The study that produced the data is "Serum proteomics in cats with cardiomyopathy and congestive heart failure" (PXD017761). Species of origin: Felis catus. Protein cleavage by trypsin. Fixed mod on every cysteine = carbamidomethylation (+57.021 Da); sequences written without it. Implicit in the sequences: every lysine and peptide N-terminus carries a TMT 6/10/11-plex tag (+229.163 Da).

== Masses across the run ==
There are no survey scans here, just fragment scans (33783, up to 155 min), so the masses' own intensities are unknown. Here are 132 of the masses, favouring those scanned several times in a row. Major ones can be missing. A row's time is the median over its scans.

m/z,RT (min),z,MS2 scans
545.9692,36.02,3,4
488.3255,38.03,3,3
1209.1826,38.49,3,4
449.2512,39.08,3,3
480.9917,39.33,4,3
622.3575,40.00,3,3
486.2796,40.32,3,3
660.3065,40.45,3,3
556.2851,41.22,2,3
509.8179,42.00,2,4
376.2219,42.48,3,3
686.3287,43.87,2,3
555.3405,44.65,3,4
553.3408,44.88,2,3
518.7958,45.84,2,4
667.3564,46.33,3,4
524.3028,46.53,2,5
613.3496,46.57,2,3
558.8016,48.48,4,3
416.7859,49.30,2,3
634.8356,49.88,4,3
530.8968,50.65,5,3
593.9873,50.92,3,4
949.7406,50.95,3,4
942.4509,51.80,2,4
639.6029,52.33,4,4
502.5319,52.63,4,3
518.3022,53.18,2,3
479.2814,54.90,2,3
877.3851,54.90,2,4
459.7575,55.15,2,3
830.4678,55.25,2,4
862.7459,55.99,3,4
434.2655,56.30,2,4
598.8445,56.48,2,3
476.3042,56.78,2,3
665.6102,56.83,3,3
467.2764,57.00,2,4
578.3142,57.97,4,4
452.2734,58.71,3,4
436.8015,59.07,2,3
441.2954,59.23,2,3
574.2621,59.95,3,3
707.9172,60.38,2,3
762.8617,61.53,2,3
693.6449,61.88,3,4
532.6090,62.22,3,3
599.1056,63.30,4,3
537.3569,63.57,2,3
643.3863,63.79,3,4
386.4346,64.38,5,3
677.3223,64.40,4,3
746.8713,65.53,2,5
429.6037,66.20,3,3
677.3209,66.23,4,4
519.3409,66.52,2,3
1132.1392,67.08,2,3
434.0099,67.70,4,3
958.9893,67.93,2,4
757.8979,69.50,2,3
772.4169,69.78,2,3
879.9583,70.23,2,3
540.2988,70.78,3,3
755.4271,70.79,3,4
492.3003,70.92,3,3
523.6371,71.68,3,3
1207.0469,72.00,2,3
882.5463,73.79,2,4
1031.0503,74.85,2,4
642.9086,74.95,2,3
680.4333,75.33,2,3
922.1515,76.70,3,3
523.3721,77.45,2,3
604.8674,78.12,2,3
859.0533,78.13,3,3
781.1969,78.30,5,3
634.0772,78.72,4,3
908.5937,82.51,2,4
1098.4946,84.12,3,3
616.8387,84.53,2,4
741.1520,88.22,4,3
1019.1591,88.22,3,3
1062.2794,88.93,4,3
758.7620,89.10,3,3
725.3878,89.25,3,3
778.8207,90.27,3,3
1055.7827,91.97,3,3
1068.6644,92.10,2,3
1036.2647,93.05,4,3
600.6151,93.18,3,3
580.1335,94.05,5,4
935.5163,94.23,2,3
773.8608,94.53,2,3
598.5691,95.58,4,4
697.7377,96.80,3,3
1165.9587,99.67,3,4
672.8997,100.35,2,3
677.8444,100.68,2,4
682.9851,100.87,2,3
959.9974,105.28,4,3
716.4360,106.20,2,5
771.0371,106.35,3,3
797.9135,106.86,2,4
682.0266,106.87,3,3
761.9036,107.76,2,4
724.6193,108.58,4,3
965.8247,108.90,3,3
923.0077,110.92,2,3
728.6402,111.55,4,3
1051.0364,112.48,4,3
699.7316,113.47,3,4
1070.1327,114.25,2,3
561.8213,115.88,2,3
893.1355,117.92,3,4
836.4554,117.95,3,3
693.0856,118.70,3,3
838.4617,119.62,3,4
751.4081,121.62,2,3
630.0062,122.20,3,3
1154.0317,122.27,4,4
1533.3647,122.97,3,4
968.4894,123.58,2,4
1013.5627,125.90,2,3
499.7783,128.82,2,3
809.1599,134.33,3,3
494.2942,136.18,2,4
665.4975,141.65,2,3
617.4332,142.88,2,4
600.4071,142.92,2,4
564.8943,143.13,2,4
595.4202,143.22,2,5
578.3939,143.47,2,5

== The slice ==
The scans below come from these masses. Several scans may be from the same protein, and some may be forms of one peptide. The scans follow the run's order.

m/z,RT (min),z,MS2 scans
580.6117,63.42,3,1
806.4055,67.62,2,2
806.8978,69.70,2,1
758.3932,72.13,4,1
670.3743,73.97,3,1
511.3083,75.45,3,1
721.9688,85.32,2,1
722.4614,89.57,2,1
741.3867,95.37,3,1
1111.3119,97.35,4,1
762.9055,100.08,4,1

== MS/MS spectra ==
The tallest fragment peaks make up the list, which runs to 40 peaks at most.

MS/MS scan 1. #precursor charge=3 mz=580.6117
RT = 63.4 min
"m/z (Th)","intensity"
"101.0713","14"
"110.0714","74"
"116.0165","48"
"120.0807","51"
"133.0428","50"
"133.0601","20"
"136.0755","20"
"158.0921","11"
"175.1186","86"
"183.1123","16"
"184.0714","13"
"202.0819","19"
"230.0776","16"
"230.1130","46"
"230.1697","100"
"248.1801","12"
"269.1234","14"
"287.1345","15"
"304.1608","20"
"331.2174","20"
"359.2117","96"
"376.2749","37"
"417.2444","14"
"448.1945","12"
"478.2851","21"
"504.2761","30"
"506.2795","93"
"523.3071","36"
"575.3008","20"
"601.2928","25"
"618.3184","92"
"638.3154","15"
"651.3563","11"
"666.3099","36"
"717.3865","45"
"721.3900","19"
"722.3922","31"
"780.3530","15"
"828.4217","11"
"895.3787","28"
Peak assignments: 175.1186 -> y1 +R; 304.1608 -> y2 +E; 417.2444 -> y3 +L; 504.2761 -> y4 +S; 618.3184 -> y5 +N; 717.3865 -> y6 +V; 359.2117 -> b1 +E; 506.2795 -> b2 +F; 666.3099 -> b3 +C; 780.3530 -> b4 +N; 895.3787 -> b5 +D; 158.0921 -> y1-NH3; 287.1345 -> y2-NH3; 601.2928 -> y5-NH3; 828.4217 -> y7-NH3; 331.2174 -> a1; 478.2851 -> a2; 638.3154 -> a3; 184.0714 -> internal NS-H2O; 202.0819 -> internal NS; 230.0776 -> internal ND; 101.0713 -> imm(Q); 120.0807 -> imm(F); 133.0428 -> imm(C(cam)); 230.1697 -> cleaved tag
Potential peptides:
* EFCNDQVNSLER | 0.99
Source protein: Complement C3 (C3, A0ABI8ASN1)

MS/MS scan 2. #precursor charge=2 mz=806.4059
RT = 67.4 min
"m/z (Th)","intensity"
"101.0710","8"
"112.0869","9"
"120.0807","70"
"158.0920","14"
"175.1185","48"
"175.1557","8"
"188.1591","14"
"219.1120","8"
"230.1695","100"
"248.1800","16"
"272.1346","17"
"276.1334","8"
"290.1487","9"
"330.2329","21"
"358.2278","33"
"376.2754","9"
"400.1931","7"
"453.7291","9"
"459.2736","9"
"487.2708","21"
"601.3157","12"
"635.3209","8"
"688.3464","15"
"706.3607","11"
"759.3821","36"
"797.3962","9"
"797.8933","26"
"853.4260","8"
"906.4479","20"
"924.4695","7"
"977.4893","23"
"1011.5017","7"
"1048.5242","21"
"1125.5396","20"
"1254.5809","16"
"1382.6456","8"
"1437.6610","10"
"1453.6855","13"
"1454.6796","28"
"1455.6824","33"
Peak assignments: 175.1185 -> y1 +R; 635.3209 -> y5; 706.3607 -> y6 +A; 853.4260 -> y7 +F; 924.4695 -> y8 +A; 1011.5017 -> y9 +S; 1125.5396 -> y10 +N; 1254.5809 -> y11 +E; 358.2278 -> b1 +Q; 487.2708 -> b2 +E; 601.3157 -> b3 +N; 688.3464 -> b4 +S; 759.3821 -> b5 +A; 906.4479 -> b6 +F; 977.4893 -> b7 +A; 1048.5242 -> b8 +A; 158.0920 -> y1-NH3; 272.1346 -> y2-NH3; 400.1931 -> y3-NH3; 330.2329 -> a1; 459.2736 -> a2; 797.3962 -> p-H2O²⁺; 797.8933 -> p-NH3²⁺; 219.1120 -> internal AF; 276.1334 -> internal FQ; 290.1487 -> internal AFA; 101.0710 -> imm(Q); 112.0869 -> imm(R-NH3); 120.0807 -> imm(F); 230.1695 -> cleaved tag
Potential peptides:
* QENSAFAAFQNR | 0.99
Source protein: Complement C3 (C3, A0ABI8ASN1)

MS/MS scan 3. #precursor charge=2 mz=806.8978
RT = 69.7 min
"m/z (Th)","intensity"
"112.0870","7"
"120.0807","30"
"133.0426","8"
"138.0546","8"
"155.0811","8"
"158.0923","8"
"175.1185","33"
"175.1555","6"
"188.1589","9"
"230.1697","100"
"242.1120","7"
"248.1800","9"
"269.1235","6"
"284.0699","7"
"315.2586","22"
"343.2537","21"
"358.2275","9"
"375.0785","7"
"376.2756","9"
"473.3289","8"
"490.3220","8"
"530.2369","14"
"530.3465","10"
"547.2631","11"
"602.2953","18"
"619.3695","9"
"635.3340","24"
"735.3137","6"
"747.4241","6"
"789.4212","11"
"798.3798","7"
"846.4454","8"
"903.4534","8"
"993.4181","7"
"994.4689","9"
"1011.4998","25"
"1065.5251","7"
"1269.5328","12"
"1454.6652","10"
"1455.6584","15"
Peak assignments: 175.1185 -> y1 +R; 547.2631 -> y5; 993.4181 -> y9; 1269.5328 -> y11 +FE; 343.2537 -> b1 +I; 490.3220 -> b2 +F; 619.3695 -> b3 +E; 747.4241 -> b4 +Q; 994.4689 -> b6 +SC; 1065.5251 -> b7 +A; 158.0923 -> y1-NH3; 530.2369 -> y5-NH3; 315.2586 -> a1; 242.1120 -> internal PGS; 112.0870 -> imm(R-NH3); 120.0807 -> imm(F); 133.0426 -> imm(C(cam)); 230.1697 -> cleaved tag
Potential peptides:
* IFEQSCAPGSMR with an M+1 precursor | 0.85
* another sequence or form | 0.15
Source protein: Serotransferrin (TF, A0ABI7XZV6)

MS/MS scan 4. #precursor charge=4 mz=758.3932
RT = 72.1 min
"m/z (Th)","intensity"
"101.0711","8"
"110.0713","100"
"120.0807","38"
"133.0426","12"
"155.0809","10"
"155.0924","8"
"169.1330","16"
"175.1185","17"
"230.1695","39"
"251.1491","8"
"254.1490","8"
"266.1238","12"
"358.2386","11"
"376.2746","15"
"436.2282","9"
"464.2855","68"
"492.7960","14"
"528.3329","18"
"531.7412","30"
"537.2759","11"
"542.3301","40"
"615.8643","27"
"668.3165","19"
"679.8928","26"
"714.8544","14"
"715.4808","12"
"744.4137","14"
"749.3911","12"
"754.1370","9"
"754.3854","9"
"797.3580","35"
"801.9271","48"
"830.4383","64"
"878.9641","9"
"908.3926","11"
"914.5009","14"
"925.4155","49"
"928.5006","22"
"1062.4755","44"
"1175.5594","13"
Peak assignments: 175.1185 -> y1 +R; 436.2282 -> y4 +GGF; 537.2759 -> y5 +T; 668.3165 -> y6 +M; 797.3580 -> y7 +E; 925.4155 -> y8 +Q; 1062.4755 -> y9 +H; 531.7412 -> y9²⁺; 1175.5594 -> y10 +I; 714.8544 -> y13²⁺ +GPV; 715.4808 -> b2 +QK; 464.2855 -> b4²⁺ +PD; 492.7960 -> b5²⁺ +G; 542.3301 -> b6²⁺ +V; 615.8643 -> b7²⁺ +F; 679.8928 -> b8²⁺ +Q; 744.4137 -> b9²⁺ +E; 801.9271 -> b10²⁺ +D; 830.4383 -> b11²⁺ +G; 878.9641 -> b12²⁺ +P; 928.5006 -> b13²⁺ +V; 908.3926 -> y8-NH3; 754.1370 -> p-NH3⁴⁺; 155.0809 -> internal GP; 251.1491 -> internal IH; 254.1490 -> internal GPV; 266.1238 -> internal HQ; 101.0711 -> imm(Q); 110.0713 -> imm(H); 120.0807 -> imm(F); 230.1695 -> cleaved tag; 754.3854 -> p-NH3⁴⁺ iso1
Potential peptides:
* QKPDGVFQEDGPVIHQEMTGGFR | 0.99
Source protein: Complement C3 (C3, A0ABI8ASN1)

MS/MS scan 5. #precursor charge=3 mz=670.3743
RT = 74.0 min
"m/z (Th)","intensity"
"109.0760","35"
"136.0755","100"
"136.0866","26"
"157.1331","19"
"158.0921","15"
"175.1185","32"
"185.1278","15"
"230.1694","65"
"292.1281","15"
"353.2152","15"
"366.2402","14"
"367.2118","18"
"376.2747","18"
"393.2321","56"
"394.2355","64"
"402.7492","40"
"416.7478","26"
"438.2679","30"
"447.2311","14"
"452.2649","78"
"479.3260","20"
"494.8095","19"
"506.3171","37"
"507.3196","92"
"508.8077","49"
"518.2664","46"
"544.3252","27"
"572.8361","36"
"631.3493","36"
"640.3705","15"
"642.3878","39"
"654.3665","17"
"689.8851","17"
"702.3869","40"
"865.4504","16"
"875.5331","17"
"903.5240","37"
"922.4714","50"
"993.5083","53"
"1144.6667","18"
Peak assignments: 175.1185 -> y1 +R; 447.2311 -> y4 +QSG; 518.2664 -> y5 +A; 631.3493 -> y6 +L; 702.3869 -> y7 +A; 865.4504 -> y8 +Y; 922.4714 -> y9 +G; 993.5083 -> y10 +A; 367.2118 -> b4²⁺; 416.7478 -> b5²⁺ +V; 903.5240 -> b6 +A; 452.2649 -> b6²⁺; 508.8077 -> b7²⁺ +I; 544.3252 -> b8²⁺ +A; 1144.6667 -> b9 +G; 572.8361 -> b9²⁺; 654.3665 -> b10²⁺ +Y; 689.8851 -> b11²⁺ +A; 158.0921 -> y1-NH3; 875.5331 -> a6; 157.1331 -> internal AI-CO; 185.1278 -> internal AI; 292.1281 -> internal AGY; 136.0755 -> imm(Y); 230.1694 -> cleaved tag
Potential peptides:
* RPYSVAIAGYALAQSGR | 0.99
Source protein: Complement C3 (C3, A0ABI8ASN1)

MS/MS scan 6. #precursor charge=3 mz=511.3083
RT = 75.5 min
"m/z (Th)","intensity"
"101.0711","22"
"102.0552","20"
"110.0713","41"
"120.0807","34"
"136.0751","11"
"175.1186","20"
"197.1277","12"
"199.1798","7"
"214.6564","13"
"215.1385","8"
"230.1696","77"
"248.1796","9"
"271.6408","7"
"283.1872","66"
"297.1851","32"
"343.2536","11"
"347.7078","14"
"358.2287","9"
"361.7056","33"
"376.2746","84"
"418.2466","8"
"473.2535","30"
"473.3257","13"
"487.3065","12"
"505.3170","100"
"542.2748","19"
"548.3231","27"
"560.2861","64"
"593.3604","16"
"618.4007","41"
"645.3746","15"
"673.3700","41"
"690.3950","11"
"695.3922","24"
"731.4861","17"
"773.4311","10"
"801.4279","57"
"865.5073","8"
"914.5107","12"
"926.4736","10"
Peak assignments: 376.2746 -> y1 +K; 505.3170 -> y2 +E; 618.4007 -> y3 +I; 731.4861 -> y4 +L; 358.2287 -> b1 +Q; 473.2535 -> b2 +D; 560.2861 -> b3 +S; 673.3700 -> b4 +L; 801.4279 -> b5 +Q; 914.5107 -> b6 +L; 487.3065 -> y2-H2O; 542.2748 -> b3-H2O; 645.3746 -> a4; 773.4311 -> a5; 101.0711 -> imm(Q); 102.0552 -> imm(E); 230.1696 -> cleaved tag
Potential peptides:
* QDSLQLIEK | 0.99
Source protein: Complement C3 (C3, A0ABI8ASN1)

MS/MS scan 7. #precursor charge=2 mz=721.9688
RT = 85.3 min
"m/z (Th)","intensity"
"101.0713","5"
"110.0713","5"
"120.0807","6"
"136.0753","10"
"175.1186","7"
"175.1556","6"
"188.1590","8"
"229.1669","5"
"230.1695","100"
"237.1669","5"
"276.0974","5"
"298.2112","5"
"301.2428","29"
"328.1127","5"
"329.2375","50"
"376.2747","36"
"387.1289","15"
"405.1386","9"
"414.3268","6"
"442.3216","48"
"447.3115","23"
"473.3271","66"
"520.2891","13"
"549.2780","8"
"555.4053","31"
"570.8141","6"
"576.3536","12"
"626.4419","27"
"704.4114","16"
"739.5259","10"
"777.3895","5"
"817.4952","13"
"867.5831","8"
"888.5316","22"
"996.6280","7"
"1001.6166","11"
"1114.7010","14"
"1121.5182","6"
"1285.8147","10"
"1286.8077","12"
Peak assignments: 376.2747 -> y1 +K; 447.3115 -> y2 +A; 576.3536 -> y3 +E; 704.4114 -> y4 +Q; 817.4952 -> y5 +L; 888.5316 -> y6 +A; 1001.6166 -> y7 +I; 1114.7010 -> y8 +L; 329.2375 -> b1 +V; 442.3216 -> b2 +L; 555.4053 -> b3 +I; 626.4419 -> b4 +A; 739.5259 -> b5 +L; 867.5831 -> b6 +Q; 996.6280 -> b7 +E; 301.2428 -> a1; 414.3268 -> a2; 298.2112 -> internal LIA; 101.0713 -> imm(Q); 230.1695 -> cleaved tag
Potential peptides:
* VLIALQEAK | 0.99
Source protein: Complement C3 (C3, A0ABI8ASN1)

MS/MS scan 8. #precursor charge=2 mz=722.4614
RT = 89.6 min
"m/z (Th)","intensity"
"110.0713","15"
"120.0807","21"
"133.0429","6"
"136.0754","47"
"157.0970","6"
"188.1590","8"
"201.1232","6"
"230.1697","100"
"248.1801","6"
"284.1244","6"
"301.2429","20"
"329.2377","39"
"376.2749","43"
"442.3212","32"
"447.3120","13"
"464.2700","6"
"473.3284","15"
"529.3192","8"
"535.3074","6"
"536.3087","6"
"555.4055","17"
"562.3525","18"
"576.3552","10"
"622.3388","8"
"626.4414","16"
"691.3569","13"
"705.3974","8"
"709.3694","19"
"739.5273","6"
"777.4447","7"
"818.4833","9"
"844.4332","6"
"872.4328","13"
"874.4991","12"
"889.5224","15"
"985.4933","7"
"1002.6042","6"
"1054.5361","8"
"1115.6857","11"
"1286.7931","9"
Peak assignments: 376.2749 -> y1 +K; 447.3120 -> y2 +A; 576.3552 -> y3 +E; 705.3974 -> y4 +E; 818.4833 -> y5 +L; 889.5224 -> y6 +A; 1002.6042 -> y7 +I; 1115.6857 -> y8 +L; 329.2377 -> b1 +V; 442.3212 -> b2 +L; 555.4055 -> b3 +I; 626.4414 -> b4 +A; 739.5273 -> b5 +L; 301.2429 -> a1; 230.1697 -> cleaved tag
Potential peptides:
* VLIALEEAK | 0.99
Source protein: Complement C3 (C3, A0ABI8ASN1) (or a close relative)

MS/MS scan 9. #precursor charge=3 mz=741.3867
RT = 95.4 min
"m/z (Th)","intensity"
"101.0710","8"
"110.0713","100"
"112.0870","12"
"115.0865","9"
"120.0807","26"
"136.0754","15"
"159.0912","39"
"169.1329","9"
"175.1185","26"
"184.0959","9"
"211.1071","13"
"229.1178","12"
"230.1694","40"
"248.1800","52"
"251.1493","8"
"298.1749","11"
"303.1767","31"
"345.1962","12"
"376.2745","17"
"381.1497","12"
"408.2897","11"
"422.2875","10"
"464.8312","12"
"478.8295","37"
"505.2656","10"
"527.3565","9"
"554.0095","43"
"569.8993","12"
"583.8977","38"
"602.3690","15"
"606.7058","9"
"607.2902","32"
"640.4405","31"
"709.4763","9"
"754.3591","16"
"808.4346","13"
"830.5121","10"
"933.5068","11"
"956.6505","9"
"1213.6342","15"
Peak assignments: 175.1185 -> y1 +R; 303.1767 -> y2 +Q; 1213.6342 -> y10; 808.4346 -> y13²⁺ +FVR; 345.1962 -> b1 +D; 607.2902 -> b3 +FD; 754.3591 -> b4 +F; 505.2656 -> b6²⁺ +VR; 101.0710 -> imm(Q); 112.0870 -> imm(R-NH3); 120.0807 -> imm(F); 159.0912 -> imm(W); 230.1694 -> cleaved tag
Potential peptides:
* DFDFVRPVATWLNEQR | 0.90
Source protein: Complement C3 (C3, A0ABI8ASN1)

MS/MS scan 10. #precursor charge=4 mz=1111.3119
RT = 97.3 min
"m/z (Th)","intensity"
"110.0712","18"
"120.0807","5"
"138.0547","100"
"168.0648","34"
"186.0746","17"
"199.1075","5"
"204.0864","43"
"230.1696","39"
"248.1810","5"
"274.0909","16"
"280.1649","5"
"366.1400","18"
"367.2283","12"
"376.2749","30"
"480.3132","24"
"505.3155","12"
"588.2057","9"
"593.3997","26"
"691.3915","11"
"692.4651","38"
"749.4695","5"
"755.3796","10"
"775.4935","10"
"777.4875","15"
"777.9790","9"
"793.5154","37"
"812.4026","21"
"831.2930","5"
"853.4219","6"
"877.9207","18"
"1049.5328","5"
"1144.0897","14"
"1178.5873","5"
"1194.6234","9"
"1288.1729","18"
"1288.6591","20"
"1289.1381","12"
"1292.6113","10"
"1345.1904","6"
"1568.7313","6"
Peak assignments: 376.2749 -> y1 +K; 505.3155 -> y2 +E; 691.3915 -> y3 +W; 1049.5328 -> y6 +TEQ; 1292.6113 -> y8 +DQ; 853.4219 -> y11²⁺ +HYL; 1288.1729 -> y20²⁺; 367.2283 -> b1 +H; 480.3132 -> b2 +L; 593.3997 -> b3 +I; 692.4651 -> b4 +V; 793.5154 -> b5 +T; 755.3796 -> b12²⁺; 812.4026 -> b13²⁺ +N; 877.9207 -> b14²⁺ +M; 775.4935 -> b5-H2O; 199.1075 -> internal TP; 588.2057 -> internal PSGCGE; 110.0712 -> imm(H); 230.1696 -> cleaved tag
Potential peptides:
* HLIVTPSGCGEQ(deam)NMIGMTPTVIAVHYLDQTEQWEK | 0.60
* HLIVTPSGCGEQN(deam)MIGMTPTVIAVHYLDQTEQWEK | 0.25
* another sequence or form | 0.15
Source protein: Complement C3 (C3, A0ABI8ASN1), if the peptide is right

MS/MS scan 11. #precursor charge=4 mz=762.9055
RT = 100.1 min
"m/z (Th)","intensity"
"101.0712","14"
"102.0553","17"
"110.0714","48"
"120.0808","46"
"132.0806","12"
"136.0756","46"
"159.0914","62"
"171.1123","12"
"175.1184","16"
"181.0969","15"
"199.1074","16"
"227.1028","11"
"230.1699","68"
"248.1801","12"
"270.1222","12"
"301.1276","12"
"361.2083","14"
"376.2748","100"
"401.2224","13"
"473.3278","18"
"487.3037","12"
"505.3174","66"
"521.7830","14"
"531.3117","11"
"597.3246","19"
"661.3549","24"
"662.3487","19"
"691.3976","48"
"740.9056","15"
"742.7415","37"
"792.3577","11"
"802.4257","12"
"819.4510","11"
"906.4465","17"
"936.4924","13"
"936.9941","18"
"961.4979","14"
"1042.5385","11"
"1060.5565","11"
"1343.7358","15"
Peak assignments: 376.2748 -> y1 +K; 505.3174 -> y2 +E; 691.3976 -> y3 +W; 819.4510 -> y4 +Q; 361.2083 -> b1 +M; 531.3117 -> b3 +IG; 662.3487 -> b4 +M; 961.4979 -> b7 +TPT; 1060.5565 -> b8 +V; 1343.7358 -> b11 +IAV; 740.9056 -> b12²⁺ +H; 936.4924 -> b15²⁺ +YLD; 487.3037 -> y2-H2O; 802.4257 -> y4-NH3; 401.2224 -> y4-H2O²⁺; 1042.5385 -> b17-NH3²⁺; 171.1123 -> internal IG; 181.0969 -> internal TP-H2O; 199.1074 -> internal TP; 301.1276 -> internal HY; 101.0712 -> imm(Q); 102.0553 -> imm(E); 110.0714 -> imm(H); 136.0756 -> imm(Y); 159.0914 -> imm(W); 230.1699 -> cleaved tag; 936.9941 -> b15²⁺ iso1
Potential peptides:
* MIGMTPTVIAVHYLDQTEQWEK | 0.99
Source protein: Complement C3 (C3, A0ABI8ASN1)

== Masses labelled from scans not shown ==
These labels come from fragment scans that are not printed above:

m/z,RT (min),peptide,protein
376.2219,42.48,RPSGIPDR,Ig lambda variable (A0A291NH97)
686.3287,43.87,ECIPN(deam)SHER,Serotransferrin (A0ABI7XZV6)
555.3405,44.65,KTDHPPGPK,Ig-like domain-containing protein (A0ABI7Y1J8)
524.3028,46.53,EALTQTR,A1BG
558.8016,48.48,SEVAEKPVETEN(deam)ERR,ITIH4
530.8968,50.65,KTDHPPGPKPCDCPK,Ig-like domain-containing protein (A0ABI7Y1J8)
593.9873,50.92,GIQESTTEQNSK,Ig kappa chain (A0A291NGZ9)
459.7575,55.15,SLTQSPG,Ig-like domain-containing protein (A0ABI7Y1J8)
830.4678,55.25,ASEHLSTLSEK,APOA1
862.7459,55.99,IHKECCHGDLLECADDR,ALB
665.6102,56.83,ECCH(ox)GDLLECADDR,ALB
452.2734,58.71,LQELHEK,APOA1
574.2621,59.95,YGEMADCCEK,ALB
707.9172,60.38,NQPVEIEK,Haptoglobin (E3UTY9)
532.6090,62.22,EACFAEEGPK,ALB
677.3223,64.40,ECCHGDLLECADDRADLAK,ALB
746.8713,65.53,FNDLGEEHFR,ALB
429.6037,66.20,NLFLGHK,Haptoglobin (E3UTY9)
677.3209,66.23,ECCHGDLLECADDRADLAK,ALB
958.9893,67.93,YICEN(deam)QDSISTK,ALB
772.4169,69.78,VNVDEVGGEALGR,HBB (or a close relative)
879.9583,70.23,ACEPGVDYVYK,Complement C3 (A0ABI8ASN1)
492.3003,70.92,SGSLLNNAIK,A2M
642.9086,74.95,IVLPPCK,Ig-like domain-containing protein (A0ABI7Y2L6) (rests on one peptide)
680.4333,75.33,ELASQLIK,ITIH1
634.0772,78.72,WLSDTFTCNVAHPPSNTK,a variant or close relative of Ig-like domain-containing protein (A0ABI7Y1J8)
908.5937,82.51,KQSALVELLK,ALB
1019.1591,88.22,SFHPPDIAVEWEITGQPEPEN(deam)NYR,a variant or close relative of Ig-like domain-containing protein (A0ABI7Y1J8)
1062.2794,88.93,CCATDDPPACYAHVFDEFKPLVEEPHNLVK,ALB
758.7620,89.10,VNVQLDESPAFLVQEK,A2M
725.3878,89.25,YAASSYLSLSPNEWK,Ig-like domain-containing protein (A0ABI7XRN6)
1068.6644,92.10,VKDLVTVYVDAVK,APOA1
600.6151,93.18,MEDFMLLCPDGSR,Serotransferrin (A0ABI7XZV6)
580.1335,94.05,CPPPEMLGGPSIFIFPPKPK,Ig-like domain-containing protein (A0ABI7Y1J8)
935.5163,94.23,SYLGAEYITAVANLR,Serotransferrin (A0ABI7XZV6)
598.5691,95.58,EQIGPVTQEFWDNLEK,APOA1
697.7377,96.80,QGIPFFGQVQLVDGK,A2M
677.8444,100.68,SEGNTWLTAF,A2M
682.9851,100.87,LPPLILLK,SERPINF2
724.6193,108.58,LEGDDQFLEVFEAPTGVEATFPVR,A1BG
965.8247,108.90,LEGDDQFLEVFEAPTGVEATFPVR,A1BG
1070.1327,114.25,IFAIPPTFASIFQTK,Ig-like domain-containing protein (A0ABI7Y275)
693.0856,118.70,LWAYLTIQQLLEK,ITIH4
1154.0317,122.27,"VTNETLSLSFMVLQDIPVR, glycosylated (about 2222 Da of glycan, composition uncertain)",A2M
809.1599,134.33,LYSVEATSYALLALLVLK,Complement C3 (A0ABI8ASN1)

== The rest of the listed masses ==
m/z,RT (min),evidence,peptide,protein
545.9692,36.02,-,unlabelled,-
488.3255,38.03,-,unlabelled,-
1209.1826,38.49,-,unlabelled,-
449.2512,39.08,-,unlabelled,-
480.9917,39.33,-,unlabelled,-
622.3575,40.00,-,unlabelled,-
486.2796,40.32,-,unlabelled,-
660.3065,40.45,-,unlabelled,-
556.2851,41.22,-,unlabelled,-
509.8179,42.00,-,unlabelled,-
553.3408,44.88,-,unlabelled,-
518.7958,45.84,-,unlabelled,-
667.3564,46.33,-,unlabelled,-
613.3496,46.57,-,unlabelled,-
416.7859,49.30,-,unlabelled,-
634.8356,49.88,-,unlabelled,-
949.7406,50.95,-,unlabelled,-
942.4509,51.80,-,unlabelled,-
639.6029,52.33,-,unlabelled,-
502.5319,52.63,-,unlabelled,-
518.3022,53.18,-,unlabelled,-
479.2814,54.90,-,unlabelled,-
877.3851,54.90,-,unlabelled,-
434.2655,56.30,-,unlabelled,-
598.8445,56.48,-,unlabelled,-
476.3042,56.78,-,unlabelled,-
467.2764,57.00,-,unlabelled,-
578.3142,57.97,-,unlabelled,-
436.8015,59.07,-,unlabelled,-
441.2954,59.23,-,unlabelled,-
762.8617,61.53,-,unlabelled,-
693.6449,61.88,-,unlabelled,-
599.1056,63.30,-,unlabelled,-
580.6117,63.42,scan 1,EFCNDQVNSLER,Complement C3 (A0ABI8ASN1)
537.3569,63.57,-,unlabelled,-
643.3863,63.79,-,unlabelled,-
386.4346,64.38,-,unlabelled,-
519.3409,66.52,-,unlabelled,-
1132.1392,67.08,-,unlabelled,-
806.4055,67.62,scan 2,QENSAFAAFQNR,Complement C3 (A0ABI8ASN1)
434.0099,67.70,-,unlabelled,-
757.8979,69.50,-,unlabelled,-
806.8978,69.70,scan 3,IFEQSCAPGSMR with an M+1 precursor,Serotransferrin (A0ABI7XZV6)
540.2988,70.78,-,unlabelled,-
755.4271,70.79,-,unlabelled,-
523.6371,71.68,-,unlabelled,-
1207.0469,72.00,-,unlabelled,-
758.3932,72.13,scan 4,QKPDGVFQEDGPVIHQEMTGGFR,Complement C3 (A0ABI8ASN1)
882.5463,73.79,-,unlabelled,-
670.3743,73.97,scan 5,RPYSVAIAGYALAQSGR,Complement C3 (A0ABI8ASN1)
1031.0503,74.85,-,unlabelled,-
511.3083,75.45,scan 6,QDSLQLIEK,Complement C3 (A0ABI8ASN1)
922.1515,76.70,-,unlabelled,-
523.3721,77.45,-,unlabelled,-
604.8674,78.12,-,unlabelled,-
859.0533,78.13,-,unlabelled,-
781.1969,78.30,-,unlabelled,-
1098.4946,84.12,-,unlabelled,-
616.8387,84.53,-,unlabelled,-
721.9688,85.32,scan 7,VLIALQEAK,Complement C3 (A0ABI8ASN1)
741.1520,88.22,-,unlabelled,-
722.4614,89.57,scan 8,VLIALEEAK,Complement C3 (A0ABI8ASN1) (or a close relative)
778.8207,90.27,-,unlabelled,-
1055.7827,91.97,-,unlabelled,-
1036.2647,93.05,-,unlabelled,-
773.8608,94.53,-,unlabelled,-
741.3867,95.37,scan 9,DFDFVRPVATWLNEQR,Complement C3 (A0ABI8ASN1)
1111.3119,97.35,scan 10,HLIVTPSGCGEQ(deam)NMIGMTPTVIAVHYLDQTEQWEK (uncertain),"Complement C3 (A0ABI8ASN1), if the peptide is right"
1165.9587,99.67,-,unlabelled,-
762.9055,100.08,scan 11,MIGMTPTVIAVHYLDQTEQWEK,Complement C3 (A0ABI8ASN1)
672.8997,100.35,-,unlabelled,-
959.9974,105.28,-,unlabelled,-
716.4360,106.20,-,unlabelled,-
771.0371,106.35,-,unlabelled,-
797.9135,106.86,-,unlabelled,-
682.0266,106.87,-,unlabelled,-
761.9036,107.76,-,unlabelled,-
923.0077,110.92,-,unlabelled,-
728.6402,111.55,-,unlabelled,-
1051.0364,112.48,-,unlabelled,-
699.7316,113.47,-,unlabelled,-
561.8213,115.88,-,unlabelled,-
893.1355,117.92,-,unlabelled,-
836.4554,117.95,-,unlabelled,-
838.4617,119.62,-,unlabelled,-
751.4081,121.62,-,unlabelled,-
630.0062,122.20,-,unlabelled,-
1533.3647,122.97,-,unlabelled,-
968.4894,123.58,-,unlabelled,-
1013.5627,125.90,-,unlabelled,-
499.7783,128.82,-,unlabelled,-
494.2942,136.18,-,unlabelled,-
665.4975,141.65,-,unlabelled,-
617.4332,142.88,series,"likely a PEG-type polymer or detergent, one of a series with steps of C2H4O",-
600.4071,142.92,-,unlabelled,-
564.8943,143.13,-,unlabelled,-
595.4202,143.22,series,"likely a PEG-type polymer or detergent, one of a series with steps of C2H4O",-
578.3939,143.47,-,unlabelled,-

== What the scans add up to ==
- Scans 1, 2, 4, 5, 6, 7, 8, 9 and 11: 9 peptides of Complement C3 (C3, A0ABI8ASN1). These scans cover residues 1016-1037, 1044-1052, 1062-1073, 1113-1135, 1148-1168, 1186-1202 and 1246-1261 of its 1741 residues. 1 of the peptides could also come from a close relative. Scan 10 may belong here too.